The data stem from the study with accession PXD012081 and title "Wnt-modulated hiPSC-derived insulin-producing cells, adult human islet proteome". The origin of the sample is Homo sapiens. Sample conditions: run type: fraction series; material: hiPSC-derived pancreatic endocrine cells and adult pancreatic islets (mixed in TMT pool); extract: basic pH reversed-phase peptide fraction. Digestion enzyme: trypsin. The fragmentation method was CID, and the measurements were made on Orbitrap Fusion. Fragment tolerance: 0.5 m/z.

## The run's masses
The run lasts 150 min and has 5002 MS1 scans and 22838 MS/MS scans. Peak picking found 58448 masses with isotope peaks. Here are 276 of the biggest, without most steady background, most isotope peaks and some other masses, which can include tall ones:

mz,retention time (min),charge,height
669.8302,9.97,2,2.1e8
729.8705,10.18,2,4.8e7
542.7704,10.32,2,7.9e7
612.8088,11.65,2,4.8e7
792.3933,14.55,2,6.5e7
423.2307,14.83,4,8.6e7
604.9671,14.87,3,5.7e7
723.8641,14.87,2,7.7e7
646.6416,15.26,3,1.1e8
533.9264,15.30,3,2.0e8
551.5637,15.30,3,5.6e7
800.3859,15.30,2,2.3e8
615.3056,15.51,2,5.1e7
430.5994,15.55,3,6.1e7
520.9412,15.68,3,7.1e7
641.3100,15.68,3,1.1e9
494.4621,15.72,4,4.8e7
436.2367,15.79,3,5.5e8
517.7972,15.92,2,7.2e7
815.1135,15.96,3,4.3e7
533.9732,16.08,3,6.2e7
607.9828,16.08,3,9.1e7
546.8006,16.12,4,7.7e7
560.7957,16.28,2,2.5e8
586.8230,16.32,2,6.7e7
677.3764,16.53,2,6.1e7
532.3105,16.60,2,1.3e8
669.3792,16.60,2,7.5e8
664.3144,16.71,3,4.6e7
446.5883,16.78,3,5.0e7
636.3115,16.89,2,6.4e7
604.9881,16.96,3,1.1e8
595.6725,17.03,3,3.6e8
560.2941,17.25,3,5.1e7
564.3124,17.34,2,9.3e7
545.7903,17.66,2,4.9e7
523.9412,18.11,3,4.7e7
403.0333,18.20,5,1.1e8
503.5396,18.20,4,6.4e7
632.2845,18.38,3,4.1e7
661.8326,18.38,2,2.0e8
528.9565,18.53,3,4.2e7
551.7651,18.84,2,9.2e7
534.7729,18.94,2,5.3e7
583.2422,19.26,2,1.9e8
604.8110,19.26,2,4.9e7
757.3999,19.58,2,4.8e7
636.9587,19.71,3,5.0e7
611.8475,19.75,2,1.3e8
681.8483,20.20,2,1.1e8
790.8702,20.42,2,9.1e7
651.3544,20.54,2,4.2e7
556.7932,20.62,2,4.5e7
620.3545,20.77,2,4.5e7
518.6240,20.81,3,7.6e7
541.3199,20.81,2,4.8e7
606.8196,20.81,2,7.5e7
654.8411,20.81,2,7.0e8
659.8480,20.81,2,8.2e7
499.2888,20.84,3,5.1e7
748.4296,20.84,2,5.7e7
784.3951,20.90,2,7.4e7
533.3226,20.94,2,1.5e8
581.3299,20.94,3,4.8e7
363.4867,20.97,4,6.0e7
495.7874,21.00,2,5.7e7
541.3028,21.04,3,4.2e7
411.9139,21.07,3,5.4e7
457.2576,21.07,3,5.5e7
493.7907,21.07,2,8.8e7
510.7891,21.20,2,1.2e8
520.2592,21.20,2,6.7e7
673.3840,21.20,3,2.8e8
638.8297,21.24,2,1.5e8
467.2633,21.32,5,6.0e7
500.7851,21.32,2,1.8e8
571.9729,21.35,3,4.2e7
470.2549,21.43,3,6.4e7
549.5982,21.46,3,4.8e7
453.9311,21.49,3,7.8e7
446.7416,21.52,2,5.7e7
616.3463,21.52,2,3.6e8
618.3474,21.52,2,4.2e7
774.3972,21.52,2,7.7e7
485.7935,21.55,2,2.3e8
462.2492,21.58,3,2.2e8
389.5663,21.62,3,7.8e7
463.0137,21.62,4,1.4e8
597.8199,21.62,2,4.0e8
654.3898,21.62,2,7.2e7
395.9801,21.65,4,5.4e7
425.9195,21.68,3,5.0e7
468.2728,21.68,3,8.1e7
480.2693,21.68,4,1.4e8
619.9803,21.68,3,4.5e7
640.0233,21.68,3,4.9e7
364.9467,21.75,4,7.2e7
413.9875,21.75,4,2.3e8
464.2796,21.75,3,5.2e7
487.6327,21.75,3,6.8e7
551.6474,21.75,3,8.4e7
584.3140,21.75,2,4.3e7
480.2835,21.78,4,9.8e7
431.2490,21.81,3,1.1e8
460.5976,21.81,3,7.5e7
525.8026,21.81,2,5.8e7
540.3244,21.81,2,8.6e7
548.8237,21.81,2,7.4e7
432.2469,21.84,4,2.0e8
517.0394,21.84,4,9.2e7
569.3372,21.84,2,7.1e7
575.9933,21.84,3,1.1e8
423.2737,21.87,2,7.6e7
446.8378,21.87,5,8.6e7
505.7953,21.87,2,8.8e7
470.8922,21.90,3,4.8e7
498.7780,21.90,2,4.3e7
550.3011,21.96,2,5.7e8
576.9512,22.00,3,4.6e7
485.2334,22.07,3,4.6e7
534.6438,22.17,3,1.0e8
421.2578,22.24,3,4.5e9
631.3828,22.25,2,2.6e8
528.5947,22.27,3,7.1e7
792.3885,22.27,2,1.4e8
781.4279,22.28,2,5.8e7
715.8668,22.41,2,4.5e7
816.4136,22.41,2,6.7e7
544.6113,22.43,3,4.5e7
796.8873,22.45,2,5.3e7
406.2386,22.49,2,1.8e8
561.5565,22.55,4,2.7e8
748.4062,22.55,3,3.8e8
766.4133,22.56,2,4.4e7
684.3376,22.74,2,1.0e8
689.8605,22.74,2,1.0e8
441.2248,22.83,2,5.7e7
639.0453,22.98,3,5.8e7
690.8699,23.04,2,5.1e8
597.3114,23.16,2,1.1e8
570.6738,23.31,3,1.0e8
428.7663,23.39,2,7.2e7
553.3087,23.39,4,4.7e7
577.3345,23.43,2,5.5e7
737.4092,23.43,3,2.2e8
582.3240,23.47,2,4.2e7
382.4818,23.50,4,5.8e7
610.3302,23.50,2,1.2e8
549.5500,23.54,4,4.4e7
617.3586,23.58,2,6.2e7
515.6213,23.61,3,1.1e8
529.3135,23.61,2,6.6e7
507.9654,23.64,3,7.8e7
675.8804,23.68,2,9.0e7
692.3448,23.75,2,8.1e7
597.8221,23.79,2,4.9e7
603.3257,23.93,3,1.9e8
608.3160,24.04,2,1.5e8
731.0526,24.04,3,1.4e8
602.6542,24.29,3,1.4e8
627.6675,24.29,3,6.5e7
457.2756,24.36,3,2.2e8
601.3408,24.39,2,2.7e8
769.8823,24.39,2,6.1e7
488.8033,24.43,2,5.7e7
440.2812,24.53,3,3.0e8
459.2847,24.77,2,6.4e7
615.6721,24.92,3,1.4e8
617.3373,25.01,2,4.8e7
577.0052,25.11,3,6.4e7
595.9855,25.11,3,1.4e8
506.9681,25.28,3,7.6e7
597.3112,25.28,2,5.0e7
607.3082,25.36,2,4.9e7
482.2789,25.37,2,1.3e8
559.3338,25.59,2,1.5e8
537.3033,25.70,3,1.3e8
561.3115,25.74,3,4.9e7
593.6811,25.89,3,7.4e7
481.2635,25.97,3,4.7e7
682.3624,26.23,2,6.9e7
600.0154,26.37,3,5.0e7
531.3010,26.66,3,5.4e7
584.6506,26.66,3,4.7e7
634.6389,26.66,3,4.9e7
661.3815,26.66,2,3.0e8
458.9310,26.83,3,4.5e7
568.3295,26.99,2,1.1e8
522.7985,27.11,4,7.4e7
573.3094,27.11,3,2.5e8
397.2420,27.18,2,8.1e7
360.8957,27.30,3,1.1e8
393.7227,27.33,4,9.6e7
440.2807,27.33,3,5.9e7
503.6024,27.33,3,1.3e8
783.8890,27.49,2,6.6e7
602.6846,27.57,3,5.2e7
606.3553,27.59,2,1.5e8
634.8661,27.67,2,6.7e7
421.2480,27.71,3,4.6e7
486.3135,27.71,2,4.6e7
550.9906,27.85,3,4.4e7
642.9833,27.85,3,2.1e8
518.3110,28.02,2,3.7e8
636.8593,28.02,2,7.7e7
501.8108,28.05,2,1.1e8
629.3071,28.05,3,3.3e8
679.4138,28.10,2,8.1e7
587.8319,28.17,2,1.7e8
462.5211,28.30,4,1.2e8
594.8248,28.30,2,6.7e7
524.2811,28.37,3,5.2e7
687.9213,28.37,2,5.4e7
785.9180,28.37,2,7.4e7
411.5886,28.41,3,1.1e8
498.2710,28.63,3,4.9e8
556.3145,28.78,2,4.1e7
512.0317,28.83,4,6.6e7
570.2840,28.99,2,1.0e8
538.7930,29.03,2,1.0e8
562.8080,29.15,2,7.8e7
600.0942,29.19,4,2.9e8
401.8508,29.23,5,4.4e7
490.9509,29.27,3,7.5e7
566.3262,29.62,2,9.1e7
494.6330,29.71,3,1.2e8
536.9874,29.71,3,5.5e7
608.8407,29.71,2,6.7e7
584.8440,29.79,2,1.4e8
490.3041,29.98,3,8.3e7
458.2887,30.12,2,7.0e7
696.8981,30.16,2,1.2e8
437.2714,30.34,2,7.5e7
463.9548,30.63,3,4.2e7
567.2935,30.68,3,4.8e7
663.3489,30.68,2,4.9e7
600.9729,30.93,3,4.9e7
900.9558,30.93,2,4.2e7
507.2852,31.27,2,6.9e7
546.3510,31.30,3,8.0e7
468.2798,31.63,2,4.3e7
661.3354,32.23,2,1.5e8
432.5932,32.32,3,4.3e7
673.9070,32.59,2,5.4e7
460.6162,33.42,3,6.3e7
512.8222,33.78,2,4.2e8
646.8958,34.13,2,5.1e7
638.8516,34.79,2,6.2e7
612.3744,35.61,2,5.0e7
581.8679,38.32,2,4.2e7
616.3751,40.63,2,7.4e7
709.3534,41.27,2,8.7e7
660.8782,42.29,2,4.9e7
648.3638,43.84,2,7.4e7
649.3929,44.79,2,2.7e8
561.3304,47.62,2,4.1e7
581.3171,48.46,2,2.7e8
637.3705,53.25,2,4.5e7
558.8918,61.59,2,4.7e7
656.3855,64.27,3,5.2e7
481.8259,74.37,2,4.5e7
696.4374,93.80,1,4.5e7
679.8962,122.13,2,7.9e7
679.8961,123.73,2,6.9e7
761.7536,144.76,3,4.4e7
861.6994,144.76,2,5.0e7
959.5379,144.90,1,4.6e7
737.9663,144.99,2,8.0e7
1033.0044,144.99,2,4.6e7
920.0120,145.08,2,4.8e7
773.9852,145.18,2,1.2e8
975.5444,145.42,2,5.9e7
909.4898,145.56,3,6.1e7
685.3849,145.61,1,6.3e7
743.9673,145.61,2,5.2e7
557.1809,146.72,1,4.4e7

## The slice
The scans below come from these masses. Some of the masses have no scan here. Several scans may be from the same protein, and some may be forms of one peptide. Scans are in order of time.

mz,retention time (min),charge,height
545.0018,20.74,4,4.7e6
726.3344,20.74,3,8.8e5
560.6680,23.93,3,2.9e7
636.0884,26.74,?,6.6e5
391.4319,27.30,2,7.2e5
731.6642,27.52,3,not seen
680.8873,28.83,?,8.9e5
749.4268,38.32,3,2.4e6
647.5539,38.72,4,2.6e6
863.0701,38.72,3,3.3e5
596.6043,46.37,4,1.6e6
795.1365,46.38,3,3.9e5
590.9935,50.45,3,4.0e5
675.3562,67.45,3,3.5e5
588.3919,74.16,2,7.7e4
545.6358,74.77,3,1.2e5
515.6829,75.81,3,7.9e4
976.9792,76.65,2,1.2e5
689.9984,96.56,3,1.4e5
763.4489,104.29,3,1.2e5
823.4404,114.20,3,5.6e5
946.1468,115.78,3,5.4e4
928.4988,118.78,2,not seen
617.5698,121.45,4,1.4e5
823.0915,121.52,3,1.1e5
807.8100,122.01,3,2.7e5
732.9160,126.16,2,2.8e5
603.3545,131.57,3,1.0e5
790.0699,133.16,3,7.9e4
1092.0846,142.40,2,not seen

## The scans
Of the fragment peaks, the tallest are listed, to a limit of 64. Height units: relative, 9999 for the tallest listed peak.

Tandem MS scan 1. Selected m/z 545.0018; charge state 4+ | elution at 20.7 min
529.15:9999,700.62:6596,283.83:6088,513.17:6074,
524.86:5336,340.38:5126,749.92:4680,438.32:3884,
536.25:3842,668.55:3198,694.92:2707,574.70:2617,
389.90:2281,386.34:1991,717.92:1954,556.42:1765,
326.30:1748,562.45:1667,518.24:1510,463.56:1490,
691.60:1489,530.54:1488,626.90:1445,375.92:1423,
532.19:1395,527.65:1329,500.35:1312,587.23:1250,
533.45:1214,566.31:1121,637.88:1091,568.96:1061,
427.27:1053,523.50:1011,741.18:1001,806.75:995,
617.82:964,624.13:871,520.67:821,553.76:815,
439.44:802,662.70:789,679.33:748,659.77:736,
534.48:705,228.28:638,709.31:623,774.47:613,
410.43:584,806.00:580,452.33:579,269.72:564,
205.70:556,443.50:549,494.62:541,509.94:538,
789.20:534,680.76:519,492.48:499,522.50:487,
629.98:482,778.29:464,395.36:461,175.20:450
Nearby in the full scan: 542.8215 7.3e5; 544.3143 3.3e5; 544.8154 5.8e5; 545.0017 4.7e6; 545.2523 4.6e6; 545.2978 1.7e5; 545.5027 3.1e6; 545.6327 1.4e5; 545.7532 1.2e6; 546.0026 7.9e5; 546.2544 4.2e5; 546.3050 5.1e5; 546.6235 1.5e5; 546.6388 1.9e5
Candidates, best first:
  (tmt)-AHQLVM(ox)EGYNW(ox)C(cam)HDR	highly likely, 90%
From: Serine/threonine-protein phosphatase 2A catalytic subunit beta isoform (PPP2CB, P62714) (or a close relative)
Fragment assignments: 175.20 is y(1) | 427.27 is y(3) | 587.23 is y(4) | 789.20 is y(5) | 395.36 is y(5)++ | 452.33 is y(6)++ | 562.45 is y(8)++ | 626.90 is y(9)++ | 700.62 is y(10)++ | 749.92 is y(11)++ | 500.35 is y(11)+++ | 806.75 is y(12)++ | 438.32 is b(2) | 566.31 is b(3) | 283.83 is b(3)++ | 679.33 is b(4) | 340.38 is b(4)++ | 778.29 is b(5) | 389.90 is b(5)++ | 463.56 is b(6)++ | 527.65 is b(7)++ | 556.42 is b(8)++ | 637.88 is b(9)++ | 694.92 is b(10)++ | 668.55 is b(14)+++ | 439.44 is b(2) 13C

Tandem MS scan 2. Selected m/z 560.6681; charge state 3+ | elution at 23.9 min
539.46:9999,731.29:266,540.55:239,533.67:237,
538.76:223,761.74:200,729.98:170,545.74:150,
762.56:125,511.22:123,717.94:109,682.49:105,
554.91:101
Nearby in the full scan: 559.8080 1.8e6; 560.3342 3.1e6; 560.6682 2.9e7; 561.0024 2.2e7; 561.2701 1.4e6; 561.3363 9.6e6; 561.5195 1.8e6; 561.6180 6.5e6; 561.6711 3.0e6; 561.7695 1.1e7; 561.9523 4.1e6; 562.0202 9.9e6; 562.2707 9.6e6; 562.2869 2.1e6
Candidates, best first:
  (tmt)-K(tmt)M(ox)QSTLISAAR	highly likely, 90%
From: DNA mismatch repair protein Msh2 (MSH2, P43246)
Fragment assignments: 731.29 is y(7)

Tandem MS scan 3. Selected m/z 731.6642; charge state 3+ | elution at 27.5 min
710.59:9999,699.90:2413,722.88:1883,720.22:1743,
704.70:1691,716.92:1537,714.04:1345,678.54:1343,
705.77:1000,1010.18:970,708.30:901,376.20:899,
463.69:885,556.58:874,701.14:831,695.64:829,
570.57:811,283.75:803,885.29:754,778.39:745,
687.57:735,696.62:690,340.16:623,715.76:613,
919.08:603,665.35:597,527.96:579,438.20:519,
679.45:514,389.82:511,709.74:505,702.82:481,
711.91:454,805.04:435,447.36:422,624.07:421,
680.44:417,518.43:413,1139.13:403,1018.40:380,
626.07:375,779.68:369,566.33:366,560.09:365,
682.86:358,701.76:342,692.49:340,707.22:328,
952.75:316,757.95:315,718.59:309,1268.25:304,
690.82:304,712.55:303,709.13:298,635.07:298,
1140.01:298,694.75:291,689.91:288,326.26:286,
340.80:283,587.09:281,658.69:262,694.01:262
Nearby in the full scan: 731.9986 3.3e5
Relative to scan 1, this peptide measures about 15.99 Da heavier. Recurring here: that scan's b(2), b(3), b(3)++, b(5), b(6)++, b(7)++, b(8)++ and y(4). Shifted by that mass, divided by the ion's charge: that scan's y(8)++ to 570.57, y(10)++ to 708.30, y(11)++ to 757.95.
Candidates, best first:
  (tmt)-AHQLVM(ox)EGYNW(diox)C(cam)HDR	highly likely, 90%
From: Serine/threonine-protein phosphatase 2A catalytic subunit beta isoform (PPP2CB, P62714) (or a close relative)
Fragment assignments: 587.09 is y(4) | 570.57 is y(8)++ | 708.30 is y(10)++ | 757.95 is y(11)++ | 438.20 is b(2) | 566.33 is b(3) | 283.75 is b(3)++ | 778.39 is b(5) | 463.69 is b(6)++ | 527.96 is b(7)++ | 556.58 is b(8)++ | 1010.18 is b(14)++

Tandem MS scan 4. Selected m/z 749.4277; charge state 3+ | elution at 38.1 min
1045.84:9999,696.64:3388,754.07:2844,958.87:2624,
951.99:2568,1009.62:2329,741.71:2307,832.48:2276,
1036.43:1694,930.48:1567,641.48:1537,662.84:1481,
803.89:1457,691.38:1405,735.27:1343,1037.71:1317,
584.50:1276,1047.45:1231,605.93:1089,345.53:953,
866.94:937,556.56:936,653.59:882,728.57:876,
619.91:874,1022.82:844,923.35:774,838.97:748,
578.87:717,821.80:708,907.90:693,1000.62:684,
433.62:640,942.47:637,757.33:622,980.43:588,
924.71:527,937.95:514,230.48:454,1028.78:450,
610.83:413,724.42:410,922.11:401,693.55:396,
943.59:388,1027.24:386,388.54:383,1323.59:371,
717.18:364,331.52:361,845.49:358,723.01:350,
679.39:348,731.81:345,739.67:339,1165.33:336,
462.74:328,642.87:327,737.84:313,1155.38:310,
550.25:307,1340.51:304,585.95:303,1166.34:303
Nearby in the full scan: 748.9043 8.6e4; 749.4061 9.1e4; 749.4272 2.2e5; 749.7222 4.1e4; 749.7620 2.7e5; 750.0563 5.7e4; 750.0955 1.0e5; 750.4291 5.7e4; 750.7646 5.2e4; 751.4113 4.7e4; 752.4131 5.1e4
Candidates, best first:
  (tmt)-TGPVGPQGPAGK(tmt)P(ox)GPEGLR	more likely than not, 65%
From: Collagen alpha-1(XI) chain (COL11A1, P12107), if the peptide is right
Fragment assignments: 345.53 is y(3) | 741.71 is y(7) | 550.25 is y(8)++ | 662.84 is y(11)++ | 691.38 is y(12)++ | 803.89 is y(14)++ | 930.48 is y(17)++ | 958.87 is y(18)++ | 331.52 is b(1) | 388.54 is b(2) | 584.50 is b(4) | 641.48 is b(5) | 866.94 is b(7) | 838.97 is b(14)++ | 951.99 is b(16)++ | 980.43 is b(17)++ | 653.59 is y(11)-H2O++ | 556.56 is a(4)

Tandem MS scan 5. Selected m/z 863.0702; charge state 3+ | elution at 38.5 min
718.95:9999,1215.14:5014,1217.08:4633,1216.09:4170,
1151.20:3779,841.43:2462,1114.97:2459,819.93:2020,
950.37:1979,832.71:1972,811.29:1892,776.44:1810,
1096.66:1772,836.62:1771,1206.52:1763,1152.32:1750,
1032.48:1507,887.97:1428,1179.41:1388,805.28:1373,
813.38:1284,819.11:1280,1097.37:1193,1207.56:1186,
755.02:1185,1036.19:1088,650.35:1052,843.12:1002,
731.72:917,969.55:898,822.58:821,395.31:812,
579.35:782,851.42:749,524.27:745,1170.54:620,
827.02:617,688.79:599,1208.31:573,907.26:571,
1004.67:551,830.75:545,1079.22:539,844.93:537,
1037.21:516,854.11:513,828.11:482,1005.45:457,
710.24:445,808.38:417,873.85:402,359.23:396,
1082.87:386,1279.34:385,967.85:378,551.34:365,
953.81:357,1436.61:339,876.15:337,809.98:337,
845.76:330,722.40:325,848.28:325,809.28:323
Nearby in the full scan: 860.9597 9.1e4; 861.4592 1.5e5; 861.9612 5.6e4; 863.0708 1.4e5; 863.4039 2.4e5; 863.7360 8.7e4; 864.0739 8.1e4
Candidates, best first:
  (tmt)-EGYAWAEDK(tmt)EHC(cam)EEYGR	almost certain, 99%
From: RNA-splicing ligase RtcB homolog (RTCB, Q9Y3I0)
Fragment assignments: 395.31 is y(3) | 524.27 is y(4) | 813.38 is y(6) | 950.37 is y(7) | 1436.61 is y(9) | 718.95 is y(9)++ | 776.44 is y(10)++ | 969.55 is y(13)++ | 1114.97 is y(16)++ | 359.23 is b(1) | 579.35 is b(3) | 650.35 is b(4) | 836.62 is b(5) | 755.02 is b(9)++ | 887.97 is b(11)++ | 1032.48 is b(13)++ | 1097.37 is b(14)++ | 731.72 is b(14)+++ | 805.28 is b(16)+++ | 551.34 is a(3)

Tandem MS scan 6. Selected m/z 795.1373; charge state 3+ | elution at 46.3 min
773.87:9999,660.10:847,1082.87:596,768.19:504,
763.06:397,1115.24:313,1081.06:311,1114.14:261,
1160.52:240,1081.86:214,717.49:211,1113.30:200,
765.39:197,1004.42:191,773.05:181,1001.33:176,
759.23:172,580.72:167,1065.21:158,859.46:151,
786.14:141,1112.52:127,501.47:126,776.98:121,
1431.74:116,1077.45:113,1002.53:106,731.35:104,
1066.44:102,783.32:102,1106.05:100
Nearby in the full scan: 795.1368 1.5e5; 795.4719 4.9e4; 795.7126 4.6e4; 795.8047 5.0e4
Candidates, best first:
  (tmt)-M(ox)SEK(tmt)DTK(tmt)EEILK(tmt)	highly likely, 90%
From: Centrin-2 (CETN2, P41208) (or a close relative)
Fragment assignments: 660.10 is y(7)++ | 717.49 is y(8)++

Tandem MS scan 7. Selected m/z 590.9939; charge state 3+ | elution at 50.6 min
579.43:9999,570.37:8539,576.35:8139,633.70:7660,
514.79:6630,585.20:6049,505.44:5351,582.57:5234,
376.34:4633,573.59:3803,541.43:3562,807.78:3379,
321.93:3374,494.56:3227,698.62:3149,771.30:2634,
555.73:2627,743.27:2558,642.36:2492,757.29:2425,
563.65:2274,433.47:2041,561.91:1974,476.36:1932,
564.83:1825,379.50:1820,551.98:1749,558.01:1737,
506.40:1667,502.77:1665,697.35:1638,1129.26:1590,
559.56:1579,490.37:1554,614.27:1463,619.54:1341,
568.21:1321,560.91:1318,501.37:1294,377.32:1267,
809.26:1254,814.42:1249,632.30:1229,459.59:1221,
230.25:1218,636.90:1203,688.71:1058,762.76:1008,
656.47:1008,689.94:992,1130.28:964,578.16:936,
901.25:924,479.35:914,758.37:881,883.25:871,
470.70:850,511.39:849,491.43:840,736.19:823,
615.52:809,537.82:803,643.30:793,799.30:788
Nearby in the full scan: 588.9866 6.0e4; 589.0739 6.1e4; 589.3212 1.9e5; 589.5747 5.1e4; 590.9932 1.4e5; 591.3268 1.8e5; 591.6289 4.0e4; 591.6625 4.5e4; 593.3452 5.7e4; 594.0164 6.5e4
Candidates, best first:
  (tmt)-DGVIEASIN(deam)HEK(tmt)	highly likely, 95%
From: 26S proteasome non-ATPase regulatory subunit 3 (PSMD3, O43242)
Fragment assignments: 376.34 is y(1) | 505.44 is y(2) | 642.36 is y(3) | 321.93 is y(3)++ | 757.29 is y(4) | 479.35 is y(6)++ | 514.79 is y(7)++ | 579.43 is y(8)++ | 501.37 is b(3) | 614.27 is b(4) | 743.27 is b(5) | 814.42 is b(6) | 633.70 is b(10)++ | 698.62 is b(11)++ | 585.20 is parent-H2O+++ | 377.32 is y(1) 13C | 506.40 is y(2) 13C | 643.30 is y(3) 13C | 758.37 is y(4) 13C

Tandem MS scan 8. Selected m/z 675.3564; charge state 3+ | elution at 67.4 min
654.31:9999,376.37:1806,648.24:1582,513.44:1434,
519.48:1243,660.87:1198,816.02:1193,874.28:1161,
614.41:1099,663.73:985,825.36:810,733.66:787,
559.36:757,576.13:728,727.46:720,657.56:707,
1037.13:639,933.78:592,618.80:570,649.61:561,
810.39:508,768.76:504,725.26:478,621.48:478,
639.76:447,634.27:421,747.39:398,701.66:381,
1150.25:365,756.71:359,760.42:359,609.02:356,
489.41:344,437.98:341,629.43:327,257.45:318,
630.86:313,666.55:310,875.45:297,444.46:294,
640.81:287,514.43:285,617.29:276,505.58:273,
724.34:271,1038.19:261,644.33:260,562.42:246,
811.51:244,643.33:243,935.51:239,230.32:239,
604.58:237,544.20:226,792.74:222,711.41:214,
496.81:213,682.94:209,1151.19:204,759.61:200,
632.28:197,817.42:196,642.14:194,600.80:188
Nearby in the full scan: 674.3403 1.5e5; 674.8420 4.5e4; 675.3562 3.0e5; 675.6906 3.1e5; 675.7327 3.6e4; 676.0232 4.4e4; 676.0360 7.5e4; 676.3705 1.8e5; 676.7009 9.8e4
Candidates, best first:
  (tmt)-DVDGSGNYLM(ox)LTHK(tmt)	almost certain, 99%
From: Putative pre-mRNA-splicing factor ATP-dependent RNA helicase DHX32 (DHX32, Q7L7V1)
Fragment assignments: 376.37 is y(1) | 513.44 is y(2) | 614.41 is y(3) | 727.46 is y(4) | 444.46 is b(2) | 559.36 is b(3) | 760.42 is b(6) | 519.48 is b(8)++ | 825.36 is b(13)++ | 816.02 is b(13)-H2O++ | 874.28 is b(7) or y(5) | 514.43 is y(2) 13C

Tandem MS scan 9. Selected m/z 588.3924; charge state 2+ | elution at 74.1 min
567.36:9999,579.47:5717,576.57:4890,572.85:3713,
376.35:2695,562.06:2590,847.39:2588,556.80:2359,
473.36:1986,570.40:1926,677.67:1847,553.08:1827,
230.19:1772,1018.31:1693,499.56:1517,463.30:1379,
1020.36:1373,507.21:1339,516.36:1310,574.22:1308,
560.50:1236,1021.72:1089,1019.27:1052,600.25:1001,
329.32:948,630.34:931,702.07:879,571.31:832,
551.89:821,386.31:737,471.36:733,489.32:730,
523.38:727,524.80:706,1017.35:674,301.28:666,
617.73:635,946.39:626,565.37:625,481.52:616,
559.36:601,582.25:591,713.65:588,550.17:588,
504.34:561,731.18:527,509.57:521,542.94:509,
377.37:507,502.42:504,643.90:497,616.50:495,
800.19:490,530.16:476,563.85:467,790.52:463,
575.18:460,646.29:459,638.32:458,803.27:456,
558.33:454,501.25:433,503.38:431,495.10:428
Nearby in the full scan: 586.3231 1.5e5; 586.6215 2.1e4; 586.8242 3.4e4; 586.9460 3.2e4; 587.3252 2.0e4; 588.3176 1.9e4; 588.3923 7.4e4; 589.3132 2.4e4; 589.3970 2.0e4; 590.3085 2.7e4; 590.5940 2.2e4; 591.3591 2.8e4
Candidates, best first:
  (tmt)-VGLTLSK(tmt)	almost certain, 99%
From: Kinesin-like protein KIF16B (KIF16B, Q96L93)
Fragment assignments: 376.35 is y(1) | 463.30 is y(2) | 576.57 is y(3) | 677.67 is y(4) | 790.52 is y(5) | 847.39 is y(6) | 329.32 is b(1) | 386.31 is b(2) | 499.56 is b(3) | 600.25 is b(4) | 713.65 is b(5) | 559.36 is y(3)-NH3 | 481.52 is b(3)-H2O | 301.28 is a(1) | 471.36 is a(3) | 579.47 is parent-H2O++ | 377.37 is y(1) 13C

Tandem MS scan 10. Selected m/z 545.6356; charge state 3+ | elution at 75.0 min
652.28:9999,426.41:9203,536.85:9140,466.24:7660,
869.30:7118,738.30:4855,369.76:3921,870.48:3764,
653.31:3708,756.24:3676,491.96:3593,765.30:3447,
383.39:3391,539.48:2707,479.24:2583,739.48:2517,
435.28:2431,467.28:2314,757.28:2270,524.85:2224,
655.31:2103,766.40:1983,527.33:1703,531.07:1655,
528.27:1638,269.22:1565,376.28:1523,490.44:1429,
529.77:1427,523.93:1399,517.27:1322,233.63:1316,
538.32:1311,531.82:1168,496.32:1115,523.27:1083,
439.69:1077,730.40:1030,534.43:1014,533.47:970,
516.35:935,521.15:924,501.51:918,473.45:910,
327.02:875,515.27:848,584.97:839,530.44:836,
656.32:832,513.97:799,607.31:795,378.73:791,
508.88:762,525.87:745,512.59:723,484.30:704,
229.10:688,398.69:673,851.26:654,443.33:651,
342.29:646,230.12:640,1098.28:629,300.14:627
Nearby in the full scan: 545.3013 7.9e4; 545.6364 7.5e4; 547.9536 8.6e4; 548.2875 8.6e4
Candidates, best first:
  (tmt)-YYVTIIDAPGHR with an M+1 precursor	highly likely, 90%
  (tmt)-HEM(ox)NLLEFK(tmt)	less likely, 5%
From: Elongation factor 1-alpha 1 (EEF1A1, P68104) (or a close relative)
Fragment assignments for the leading candidate: 466.24 is y(4) | 233.63 is y(4)++ | 269.22 is y(5)++ | 652.28 is y(6) | 765.30 is y(7) | 383.39 is y(7)++ | 439.69 is y(8)++ | 490.44 is y(9)++ | 655.31 is b(3) | 756.24 is b(4) | 378.73 is b(4)++ | 869.30 is b(5) | 491.96 is b(6)++ | 584.97 is b(8)++ | 730.40 is b(11)++ | 738.30 is b(4)-H2O | 851.26 is b(5)-H2O | 467.28 is y(4) 13C | 653.31 is y(6) 13C | 656.32 is b(3) 13C | 739.48 is b(4)-H2O 13C | 757.28 is b(4) 13C | 766.40 is y(7) 13C | 870.48 is b(5) 13C

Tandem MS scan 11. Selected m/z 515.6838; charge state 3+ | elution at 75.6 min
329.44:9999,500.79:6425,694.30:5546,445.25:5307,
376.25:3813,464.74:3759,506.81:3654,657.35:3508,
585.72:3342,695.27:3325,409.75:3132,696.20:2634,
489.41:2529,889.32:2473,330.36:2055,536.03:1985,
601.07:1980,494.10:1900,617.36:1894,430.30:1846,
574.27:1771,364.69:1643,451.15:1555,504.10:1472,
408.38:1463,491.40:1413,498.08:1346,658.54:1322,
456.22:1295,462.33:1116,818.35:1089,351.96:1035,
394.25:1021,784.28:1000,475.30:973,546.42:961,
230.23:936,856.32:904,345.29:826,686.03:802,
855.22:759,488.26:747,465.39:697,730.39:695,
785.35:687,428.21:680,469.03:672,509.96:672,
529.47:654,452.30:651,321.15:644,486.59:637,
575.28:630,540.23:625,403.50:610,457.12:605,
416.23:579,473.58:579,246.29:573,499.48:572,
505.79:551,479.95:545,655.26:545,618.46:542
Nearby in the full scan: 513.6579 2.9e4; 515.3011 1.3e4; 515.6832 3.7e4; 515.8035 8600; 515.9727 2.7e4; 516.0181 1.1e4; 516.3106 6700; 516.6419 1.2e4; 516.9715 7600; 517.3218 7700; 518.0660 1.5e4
Candidates, best first:
  (tmt)-DK(tmt)LLAAVK(tmt)	almost certain, 99%
From: Kinectin (KTN1, Q86UP2)
Fragment assignments: 376.25 is y(1) | 475.30 is y(2) | 546.42 is y(3) | 617.36 is y(4) | 730.39 is y(5) | 601.07 is y(7)++ | 345.29 is b(1) | 351.96 is b(2)++ | 408.38 is b(3)++ | 464.74 is b(4)++ | 500.79 is b(5)++ | 536.03 is b(6)++ | 585.72 is b(7)++ | 491.40 is b(5)-H2O++ | 618.46 is y(4) 13C

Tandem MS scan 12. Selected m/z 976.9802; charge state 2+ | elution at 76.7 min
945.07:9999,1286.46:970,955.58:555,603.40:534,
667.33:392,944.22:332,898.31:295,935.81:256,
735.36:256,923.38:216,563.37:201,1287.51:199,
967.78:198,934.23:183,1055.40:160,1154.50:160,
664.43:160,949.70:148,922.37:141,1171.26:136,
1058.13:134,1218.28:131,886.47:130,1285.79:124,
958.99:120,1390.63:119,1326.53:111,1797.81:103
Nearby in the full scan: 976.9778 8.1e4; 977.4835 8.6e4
Candidates, best first:
  (tmt)-GFETAYC(cam)IDSM(ox)GK(tmt)	highly likely, 90%
From: N-acetylgalactosaminyltransferase 7 (GALNT7, Q86SF2)
Fragment assignments: 667.33 is y(4) | 735.36 is b(5) | 898.31 is b(6) | 1286.46 is b(9) | 1287.51 is b(9) 13C

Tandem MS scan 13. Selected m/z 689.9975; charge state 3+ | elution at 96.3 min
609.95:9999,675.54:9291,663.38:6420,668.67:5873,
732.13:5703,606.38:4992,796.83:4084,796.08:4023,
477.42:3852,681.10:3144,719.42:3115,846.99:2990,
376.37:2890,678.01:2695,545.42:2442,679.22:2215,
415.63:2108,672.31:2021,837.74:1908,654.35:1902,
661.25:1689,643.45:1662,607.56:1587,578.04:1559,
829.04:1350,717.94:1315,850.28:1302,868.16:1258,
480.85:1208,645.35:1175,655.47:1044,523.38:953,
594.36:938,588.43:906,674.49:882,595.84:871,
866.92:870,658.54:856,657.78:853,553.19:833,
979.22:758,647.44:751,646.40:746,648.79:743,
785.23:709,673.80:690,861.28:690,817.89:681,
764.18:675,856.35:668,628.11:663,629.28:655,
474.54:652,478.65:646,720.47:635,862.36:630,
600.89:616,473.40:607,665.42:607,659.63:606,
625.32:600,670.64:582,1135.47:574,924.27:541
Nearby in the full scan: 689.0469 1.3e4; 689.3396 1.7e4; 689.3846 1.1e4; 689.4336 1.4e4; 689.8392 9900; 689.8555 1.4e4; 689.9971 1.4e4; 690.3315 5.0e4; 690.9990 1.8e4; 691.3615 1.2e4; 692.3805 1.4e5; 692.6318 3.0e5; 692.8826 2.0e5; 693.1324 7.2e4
Candidates, best first:
  (tmt)-DAM(ox)HEMEEMIETK(tmt)	about even, 60%
  (tmt)-DAMHEM(ox)EEMIETK(tmt)	about even, 40%
From: Nucleolar protein 14 (NOP14, P78316)
Fragment assignments for the leading candidate: 376.37 is y(1) | 477.42 is y(2) | 606.38 is y(3) | 719.42 is y(4) | 850.28 is y(5) | 480.85 is b(6)++ | 609.95 is b(8)++ | 675.54 is b(9)++ | 732.13 is b(10)++ | 796.83 is b(11)++ | 846.99 is b(12)++ | 588.43 is y(3)-H2O | 817.89 is y(11)-H2O++ | 600.89 is b(8)-H2O++ | 672.31 is a(4) | 545.42 is b(7)++ or b(3)-H2O | 607.56 is y(3) 13C | 720.47 is y(4) 13C

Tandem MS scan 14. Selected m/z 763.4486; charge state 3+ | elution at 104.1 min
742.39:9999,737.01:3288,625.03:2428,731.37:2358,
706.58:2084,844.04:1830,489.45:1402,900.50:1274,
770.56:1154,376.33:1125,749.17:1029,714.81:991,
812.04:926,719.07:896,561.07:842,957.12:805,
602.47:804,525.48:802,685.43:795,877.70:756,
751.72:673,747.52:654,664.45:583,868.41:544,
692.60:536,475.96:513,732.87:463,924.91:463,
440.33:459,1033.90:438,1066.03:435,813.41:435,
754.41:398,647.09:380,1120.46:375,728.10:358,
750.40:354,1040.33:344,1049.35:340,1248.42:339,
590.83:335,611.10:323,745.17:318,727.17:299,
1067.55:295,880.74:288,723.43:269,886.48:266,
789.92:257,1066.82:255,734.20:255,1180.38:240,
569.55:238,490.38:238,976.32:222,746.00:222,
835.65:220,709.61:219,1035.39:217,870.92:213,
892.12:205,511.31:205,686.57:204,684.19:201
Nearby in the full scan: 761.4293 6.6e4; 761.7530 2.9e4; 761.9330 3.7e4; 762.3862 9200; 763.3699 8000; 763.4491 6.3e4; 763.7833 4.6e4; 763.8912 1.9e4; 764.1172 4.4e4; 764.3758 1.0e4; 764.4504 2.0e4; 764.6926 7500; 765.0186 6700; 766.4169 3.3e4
Candidates, best first:
  (tmt)-YK(tmt)EAVAQYQM(ox)IIK(tmt)	almost certain, 99%
From: Superkiller complex protein 3 (SKIC3, Q6PGP7)
Fragment assignments: 376.33 is y(1) | 489.45 is y(2) | 602.47 is y(3) | 877.70 is y(5) | 440.33 is b(3)++ | 525.48 is b(5)++ | 561.07 is b(6)++ | 625.03 is b(7)++ | 706.58 is b(8)++ | 844.04 is b(10)++ | 900.50 is b(11)++ | 957.12 is b(12)++ | 490.38 is y(2) 13C

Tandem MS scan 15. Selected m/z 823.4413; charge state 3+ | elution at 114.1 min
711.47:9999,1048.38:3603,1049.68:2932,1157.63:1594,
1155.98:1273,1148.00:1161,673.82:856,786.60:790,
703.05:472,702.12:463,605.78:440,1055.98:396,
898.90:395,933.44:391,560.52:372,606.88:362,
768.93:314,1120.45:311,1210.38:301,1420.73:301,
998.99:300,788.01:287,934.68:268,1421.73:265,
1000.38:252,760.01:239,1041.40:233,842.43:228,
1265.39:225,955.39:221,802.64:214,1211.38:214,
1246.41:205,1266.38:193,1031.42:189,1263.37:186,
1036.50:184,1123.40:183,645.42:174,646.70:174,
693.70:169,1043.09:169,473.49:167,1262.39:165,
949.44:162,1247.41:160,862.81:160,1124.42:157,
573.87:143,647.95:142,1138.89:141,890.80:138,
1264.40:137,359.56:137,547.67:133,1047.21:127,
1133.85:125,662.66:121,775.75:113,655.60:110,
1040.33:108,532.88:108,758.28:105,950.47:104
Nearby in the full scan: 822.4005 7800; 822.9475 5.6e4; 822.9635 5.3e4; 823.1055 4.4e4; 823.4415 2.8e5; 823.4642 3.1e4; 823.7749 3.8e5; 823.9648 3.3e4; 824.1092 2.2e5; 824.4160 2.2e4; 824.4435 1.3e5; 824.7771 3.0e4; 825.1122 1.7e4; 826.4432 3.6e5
Candidates, best first:
  (tmt)-ENSLLFDPLSSSSSNK(tmt)ER	almost certain, 99%
From: Aminopeptidase N (ANPEP, P15144)
Fragment assignments: 605.78 is y(9)++ | 1420.73 is y(11) | 786.60 is b(5) | 933.44 is b(6) | 1048.38 is b(7) | 673.82 is b(10)++ | 1148.00 is b(17)++ | 1421.73 is y(11) 13C

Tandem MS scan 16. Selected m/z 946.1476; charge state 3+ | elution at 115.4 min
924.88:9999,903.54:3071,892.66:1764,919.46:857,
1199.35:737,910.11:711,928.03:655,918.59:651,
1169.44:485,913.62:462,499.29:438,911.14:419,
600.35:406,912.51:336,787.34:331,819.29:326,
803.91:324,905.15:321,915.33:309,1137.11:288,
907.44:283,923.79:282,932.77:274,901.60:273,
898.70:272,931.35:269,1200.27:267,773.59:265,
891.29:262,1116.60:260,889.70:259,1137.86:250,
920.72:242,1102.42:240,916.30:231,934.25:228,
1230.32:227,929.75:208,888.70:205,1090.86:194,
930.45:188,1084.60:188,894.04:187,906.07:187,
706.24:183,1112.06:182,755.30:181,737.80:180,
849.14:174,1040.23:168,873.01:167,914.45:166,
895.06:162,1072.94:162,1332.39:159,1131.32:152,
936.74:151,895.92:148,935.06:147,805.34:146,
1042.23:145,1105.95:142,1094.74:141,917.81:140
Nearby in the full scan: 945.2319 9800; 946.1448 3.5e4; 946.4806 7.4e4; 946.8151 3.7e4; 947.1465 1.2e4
Candidates, best first:
  (tmt)-M(ox)LDRDVGPTPM(ox)YPPTYLEPGIGR	highly likely, 90%
From: LIM domain-binding protein 1 (LDB1, Q86U70)
Fragment assignments: 499.29 is y(5) | 600.35 is y(11)++ | 803.91 is y(14)++ | 1116.60 is y(20)++

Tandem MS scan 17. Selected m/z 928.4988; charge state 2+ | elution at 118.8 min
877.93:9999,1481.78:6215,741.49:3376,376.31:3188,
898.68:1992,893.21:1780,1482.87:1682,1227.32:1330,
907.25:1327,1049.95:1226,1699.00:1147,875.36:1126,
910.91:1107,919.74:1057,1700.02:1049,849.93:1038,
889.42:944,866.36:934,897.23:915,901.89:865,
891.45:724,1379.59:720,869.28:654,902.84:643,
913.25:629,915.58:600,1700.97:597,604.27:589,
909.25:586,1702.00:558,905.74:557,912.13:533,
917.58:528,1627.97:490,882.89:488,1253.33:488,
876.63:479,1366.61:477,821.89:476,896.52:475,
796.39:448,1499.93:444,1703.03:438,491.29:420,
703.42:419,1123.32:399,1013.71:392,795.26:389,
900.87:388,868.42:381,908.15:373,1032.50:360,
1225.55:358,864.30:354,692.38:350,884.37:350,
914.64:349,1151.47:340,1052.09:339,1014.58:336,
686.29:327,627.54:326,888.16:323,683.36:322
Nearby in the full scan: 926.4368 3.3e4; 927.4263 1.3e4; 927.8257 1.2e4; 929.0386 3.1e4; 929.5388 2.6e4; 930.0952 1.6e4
Candidates, best first: no peptide assigned

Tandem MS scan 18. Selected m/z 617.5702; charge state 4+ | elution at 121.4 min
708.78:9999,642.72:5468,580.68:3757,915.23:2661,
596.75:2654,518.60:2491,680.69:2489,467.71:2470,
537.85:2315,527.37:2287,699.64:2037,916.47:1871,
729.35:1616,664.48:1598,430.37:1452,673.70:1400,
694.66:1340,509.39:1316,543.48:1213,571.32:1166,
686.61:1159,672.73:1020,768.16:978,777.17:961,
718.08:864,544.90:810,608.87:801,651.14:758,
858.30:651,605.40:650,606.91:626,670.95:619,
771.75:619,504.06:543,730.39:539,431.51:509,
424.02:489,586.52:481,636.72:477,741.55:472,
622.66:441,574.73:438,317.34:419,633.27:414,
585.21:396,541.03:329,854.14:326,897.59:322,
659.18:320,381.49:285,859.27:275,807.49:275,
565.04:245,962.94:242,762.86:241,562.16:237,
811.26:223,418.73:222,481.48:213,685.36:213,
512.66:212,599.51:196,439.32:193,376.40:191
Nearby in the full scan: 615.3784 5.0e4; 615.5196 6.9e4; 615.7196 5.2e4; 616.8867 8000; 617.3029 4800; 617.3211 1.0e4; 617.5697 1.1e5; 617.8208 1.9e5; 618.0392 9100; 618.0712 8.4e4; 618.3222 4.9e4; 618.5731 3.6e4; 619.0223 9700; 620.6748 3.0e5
Candidates, best first:
  (tmt)-LFDRGDFYTAHGEDALLAAR	almost certain, 99%
From: DNA mismatch repair protein Msh2 (MSH2, P43246)
Fragment assignments: 317.34 is y(3) | 430.37 is y(4) | 543.48 is y(5) | 729.35 is y(7) | 694.66 is y(13)++ | 854.14 is y(16)++ | 605.40 is b(3) | 708.78 is b(10)++ | 777.17 is b(11)++ | 580.68 is b(13)+++ | 962.94 is b(15)++ | 642.72 is b(15)+++ | 718.08 is b(17)+++ | 518.60 is b(11)+++ or y(10)-NH3++ | 768.16 is y(14)++ or b(11)-H2O++ | 431.51 is y(4) 13C | 730.39 is y(7) 13C

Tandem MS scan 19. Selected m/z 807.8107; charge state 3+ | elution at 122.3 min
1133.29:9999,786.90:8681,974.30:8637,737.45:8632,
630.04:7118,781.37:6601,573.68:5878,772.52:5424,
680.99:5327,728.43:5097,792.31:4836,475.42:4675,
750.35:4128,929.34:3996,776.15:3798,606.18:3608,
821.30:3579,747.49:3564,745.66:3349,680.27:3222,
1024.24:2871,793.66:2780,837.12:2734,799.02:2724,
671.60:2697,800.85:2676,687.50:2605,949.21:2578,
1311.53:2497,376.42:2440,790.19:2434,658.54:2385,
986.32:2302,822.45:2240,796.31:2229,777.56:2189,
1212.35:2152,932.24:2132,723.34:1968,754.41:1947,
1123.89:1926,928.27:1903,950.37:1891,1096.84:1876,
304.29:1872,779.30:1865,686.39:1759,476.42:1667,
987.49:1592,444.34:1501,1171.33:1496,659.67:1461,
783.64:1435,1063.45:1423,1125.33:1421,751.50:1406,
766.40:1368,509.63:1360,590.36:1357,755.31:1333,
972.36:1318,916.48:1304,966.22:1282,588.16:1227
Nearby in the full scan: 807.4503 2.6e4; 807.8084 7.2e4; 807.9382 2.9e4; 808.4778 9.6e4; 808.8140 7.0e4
Candidates, best first:
  (tmt)-YGK(tmt)PLQLTLQAC(cam)DVK(tmt)	almost certain, 99%
From: Zinc finger ZZ-type and EF-hand domain-containing protein 1 (ZZEF1, O43149)
Fragment assignments: 376.42 is y(1) | 475.42 is y(2) | 590.36 is y(3) | 750.35 is y(4) | 821.30 is y(5) | 949.21 is y(6) | 509.63 is b(5)++ | 630.04 is b(7)++ | 680.27 is b(8)++ | 737.45 is b(9)++ | 800.85 is b(10)++ | 916.48 is b(12)++ | 974.30 is b(13)++ | 799.02 is y(12)-H2O++ | 476.42 is y(2) 13C | 751.50 is y(4) 13C | 822.45 is y(5) 13C | 950.37 is y(6) 13C

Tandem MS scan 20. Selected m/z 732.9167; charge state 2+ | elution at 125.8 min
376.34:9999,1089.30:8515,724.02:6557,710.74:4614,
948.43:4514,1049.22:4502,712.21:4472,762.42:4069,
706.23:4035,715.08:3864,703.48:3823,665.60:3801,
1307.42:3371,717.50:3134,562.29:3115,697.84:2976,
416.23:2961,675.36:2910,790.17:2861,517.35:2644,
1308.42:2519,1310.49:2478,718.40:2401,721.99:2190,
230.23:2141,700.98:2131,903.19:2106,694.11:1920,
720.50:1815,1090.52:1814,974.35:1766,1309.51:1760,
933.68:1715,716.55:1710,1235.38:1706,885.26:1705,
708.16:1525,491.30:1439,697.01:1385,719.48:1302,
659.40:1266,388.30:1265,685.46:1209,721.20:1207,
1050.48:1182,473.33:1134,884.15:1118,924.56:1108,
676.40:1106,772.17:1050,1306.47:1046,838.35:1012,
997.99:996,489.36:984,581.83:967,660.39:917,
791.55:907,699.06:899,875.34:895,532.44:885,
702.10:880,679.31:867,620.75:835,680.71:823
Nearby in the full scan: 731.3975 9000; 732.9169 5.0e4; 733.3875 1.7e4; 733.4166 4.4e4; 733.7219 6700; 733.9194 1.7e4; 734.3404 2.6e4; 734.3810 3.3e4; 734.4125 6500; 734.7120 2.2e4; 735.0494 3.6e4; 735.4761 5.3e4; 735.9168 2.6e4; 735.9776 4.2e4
Candidates, best first:
  (tmt)-WTWSIADK(tmt)	almost certain, 99%
From: Very long chain fatty acid elongase 4 (ELOVL4, Q9GZR5)
Fragment assignments: 376.34 is y(1) | 491.30 is y(2) | 562.29 is y(3) | 762.42 is y(5) | 948.43 is y(6) | 1049.22 is y(7) | 416.23 is b(1) | 517.35 is b(2) | 703.48 is b(3) | 790.17 is b(4) | 974.35 is b(6) | 1089.30 is b(7) | 473.33 is y(2)-H2O | 685.46 is b(3)-H2O | 388.30 is a(1) | 489.36 is a(2) | 675.36 is y(4) or a(3) | 724.02 is parent-H2O++

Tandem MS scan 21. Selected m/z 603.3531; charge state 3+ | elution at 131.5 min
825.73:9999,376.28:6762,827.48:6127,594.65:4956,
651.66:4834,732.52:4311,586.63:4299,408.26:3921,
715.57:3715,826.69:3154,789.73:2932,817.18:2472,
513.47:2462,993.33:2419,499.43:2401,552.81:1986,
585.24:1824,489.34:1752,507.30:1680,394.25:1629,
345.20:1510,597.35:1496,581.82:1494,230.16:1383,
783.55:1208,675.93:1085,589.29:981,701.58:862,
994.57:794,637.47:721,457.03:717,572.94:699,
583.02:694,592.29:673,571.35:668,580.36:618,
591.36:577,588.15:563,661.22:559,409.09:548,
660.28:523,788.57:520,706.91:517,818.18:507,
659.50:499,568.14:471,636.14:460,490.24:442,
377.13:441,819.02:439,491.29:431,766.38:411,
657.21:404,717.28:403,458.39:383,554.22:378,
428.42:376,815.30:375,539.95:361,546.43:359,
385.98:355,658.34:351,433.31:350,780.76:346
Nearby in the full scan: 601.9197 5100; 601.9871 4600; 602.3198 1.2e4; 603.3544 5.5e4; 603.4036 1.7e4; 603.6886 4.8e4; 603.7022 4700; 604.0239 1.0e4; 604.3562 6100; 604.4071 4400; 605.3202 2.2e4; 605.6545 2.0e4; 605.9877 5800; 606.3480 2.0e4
Candidates, best first:
  (tmt)-DLK(tmt)PIFEQFGR	about even, 50%
  (tmt)-DLK(tmt)PLFEQFGR	about even, 50%
From: CUGBP Elav-like family member 3 (CELF3, Q5SZQ8) (or a close relative)
Fragment assignments for the leading candidate: 507.30 is y(4) | 783.55 is y(6) | 993.33 is y(8) | 675.93 is y(9)++ | 732.52 is y(10)++ | 345.20 is b(1) | 458.39 is b(2) | 408.26 is b(3)++ | 513.47 is b(5)++ | 586.63 is b(6)++ | 651.66 is b(7)++ | 715.57 is b(8)++ | 489.34 is y(4)-H2O | 597.35 is parent-H2O+++

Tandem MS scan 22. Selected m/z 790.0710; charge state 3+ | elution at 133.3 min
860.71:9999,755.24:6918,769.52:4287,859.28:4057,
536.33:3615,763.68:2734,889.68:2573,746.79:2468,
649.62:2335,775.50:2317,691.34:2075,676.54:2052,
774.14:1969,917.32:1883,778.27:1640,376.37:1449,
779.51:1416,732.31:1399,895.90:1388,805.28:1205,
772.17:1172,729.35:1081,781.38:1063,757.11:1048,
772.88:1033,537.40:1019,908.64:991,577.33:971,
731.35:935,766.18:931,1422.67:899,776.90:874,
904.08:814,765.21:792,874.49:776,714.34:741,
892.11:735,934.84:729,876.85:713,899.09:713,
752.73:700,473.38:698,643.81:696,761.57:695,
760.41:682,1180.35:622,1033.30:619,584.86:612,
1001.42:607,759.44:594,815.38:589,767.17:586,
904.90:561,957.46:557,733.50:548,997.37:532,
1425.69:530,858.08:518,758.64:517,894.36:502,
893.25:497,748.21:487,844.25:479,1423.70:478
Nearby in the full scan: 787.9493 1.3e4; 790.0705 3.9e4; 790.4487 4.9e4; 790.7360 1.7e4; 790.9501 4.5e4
Candidates, best first:
  (tmt)-ILAGFQPDEEM(ox)NEIC(cam)K(tmt)	almost certain, 99%
From: Breast cancer anti-estrogen resistance protein 3 (BCAR3, O75815)
Fragment assignments: 376.37 is y(1) | 536.33 is y(2) | 778.27 is y(4) | 584.86 is y(7)++ | 755.24 is y(10)++ | 731.35 is b(5) | 859.28 is b(6) | 860.71 is b(13)++ | 917.32 is b(14)++ | 760.41 is y(4)-H2O | 874.49 is y(5)-H2O | 649.62 is y(8)++ or y(3) | 537.40 is y(2) 13C

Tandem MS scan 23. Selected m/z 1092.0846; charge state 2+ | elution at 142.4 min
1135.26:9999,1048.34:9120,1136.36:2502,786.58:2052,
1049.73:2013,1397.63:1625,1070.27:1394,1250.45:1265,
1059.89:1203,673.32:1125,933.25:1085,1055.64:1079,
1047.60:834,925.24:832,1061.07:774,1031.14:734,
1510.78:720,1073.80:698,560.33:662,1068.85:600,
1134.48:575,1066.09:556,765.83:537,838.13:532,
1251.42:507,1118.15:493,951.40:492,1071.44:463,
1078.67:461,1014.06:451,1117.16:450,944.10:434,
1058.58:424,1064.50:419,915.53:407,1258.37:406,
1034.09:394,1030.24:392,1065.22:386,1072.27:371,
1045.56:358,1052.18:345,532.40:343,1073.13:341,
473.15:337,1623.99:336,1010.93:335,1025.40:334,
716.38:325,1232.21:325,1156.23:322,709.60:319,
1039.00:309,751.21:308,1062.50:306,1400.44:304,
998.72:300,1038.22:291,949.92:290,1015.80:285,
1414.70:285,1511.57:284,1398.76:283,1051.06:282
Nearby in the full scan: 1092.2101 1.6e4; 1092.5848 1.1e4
Against scan 15, the neutral mass is about 285.15 Da lighter. Shared peaks include that scan's b(5), b(6) and b(7). Shifted by that mass: that scan's y(11) to 1135.26 (y(9) here).
Candidates, best first:
  (tmt)-ENSLLFDPLSSSSSNK(tmt)	almost certain, 99%
From: Aminopeptidase N (ANPEP, P15144)
Fragment assignments: 751.21 is y(5) | 838.13 is y(6) | 925.24 is y(7) | 1135.26 is y(9) | 1250.45 is y(10) | 1397.63 is y(11) | 1510.78 is y(12) | 673.32 is b(4) | 786.58 is b(5) | 933.25 is b(6) | 1048.34 is b(7) | 1258.37 is b(9) | 1030.24 is b(7)-H2O | 1414.70 is b(11)-H2O | 1136.36 is y(9) 13C | 1251.42 is y(10) 13C | 1398.76 is y(11) 13C

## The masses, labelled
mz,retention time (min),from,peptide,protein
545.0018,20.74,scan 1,(tmt)-AHQLVM(ox)EGYNW(ox)C(cam)HDR,PPP2CB (or a close relative)
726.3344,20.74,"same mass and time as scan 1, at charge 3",(tmt)-AHQLVM(ox)EGYNW(ox)C(cam)HDR,PPP2CB (or a close relative)
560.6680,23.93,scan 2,(tmt)-K(tmt)M(ox)QSTLISAAR,MSH2
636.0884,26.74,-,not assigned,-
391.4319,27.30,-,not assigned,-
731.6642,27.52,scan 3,(tmt)-AHQLVM(ox)EGYNW(diox)C(cam)HDR,PPP2CB (or a close relative)
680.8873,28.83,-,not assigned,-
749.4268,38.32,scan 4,(tmt)-TGPVGPQGPAGK(tmt)P(ox)GPEGLR (uncertain),"COL11A1, if the peptide is right"
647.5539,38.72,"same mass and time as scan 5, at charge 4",(tmt)-EGYAWAEDK(tmt)EHC(cam)EEYGR,RTCB
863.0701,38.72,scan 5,(tmt)-EGYAWAEDK(tmt)EHC(cam)EEYGR,RTCB
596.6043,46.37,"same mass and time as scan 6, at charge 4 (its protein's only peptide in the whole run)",(tmt)-M(ox)SEK(tmt)DTK(tmt)EEILK(tmt),CETN2 (or a close relative) (rests on one peptide)
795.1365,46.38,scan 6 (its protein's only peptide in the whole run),(tmt)-M(ox)SEK(tmt)DTK(tmt)EEILK(tmt),CETN2 (or a close relative) (rests on one peptide)
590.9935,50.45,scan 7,(tmt)-DGVIEASIN(deam)HEK(tmt),PSMD3
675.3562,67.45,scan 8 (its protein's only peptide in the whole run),(tmt)-DVDGSGNYLM(ox)LTHK(tmt),DHX32 (rests on one peptide)
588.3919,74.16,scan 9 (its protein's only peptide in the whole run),(tmt)-VGLTLSK(tmt),KIF16B (rests on one peptide)
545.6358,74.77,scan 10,(tmt)-YYVTIIDAPGHR with an M+1 precursor,EEF1A1 (or a close relative)
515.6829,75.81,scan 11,(tmt)-DK(tmt)LLAAVK(tmt),KTN1
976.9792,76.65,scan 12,(tmt)-GFETAYC(cam)IDSM(ox)GK(tmt),GALNT7
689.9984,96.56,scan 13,(tmt)-DAM(ox)HEMEEMIETK(tmt) (site uncertain),NOP14
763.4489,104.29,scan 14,(tmt)-YK(tmt)EAVAQYQM(ox)IIK(tmt),SKIC3
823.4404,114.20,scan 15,(tmt)-ENSLLFDPLSSSSSNK(tmt)ER,ANPEP
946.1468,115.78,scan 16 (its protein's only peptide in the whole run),(tmt)-M(ox)LDRDVGPTPM(ox)YPPTYLEPGIGR,LDB1 (rests on one peptide)
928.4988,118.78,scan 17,not assigned,-
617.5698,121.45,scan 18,(tmt)-LFDRGDFYTAHGEDALLAAR,MSH2
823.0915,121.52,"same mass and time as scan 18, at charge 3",(tmt)-LFDRGDFYTAHGEDALLAAR,MSH2
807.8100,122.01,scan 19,(tmt)-YGK(tmt)PLQLTLQAC(cam)DVK(tmt),ZZEF1
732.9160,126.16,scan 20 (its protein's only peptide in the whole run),(tmt)-WTWSIADK(tmt),ELOVL4 (rests on one peptide)
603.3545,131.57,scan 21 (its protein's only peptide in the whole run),(tmt)-DLK(tmt)PIFEQFGR (I or L uncertain),CELF3 (or a close relative) (rests on one peptide)
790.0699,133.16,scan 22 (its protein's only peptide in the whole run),(tmt)-ILAGFQPDEEM(ox)NEIC(cam)K(tmt),BCAR3 (rests on one peptide)
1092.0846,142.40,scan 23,(tmt)-ENSLLFDPLSSSSSNK(tmt),ANPEP

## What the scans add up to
- Scans 2 and 18: 2 peptides of DNA mismatch repair protein Msh2 (MSH2, P43246). These scans cover residues 36-55 and 491-501 of its 934 residues.
- Scans 15 and 23: 2 peptides of Aminopeptidase N (ANPEP, P15144). These scans cover residues 364-381 of its 967 residues.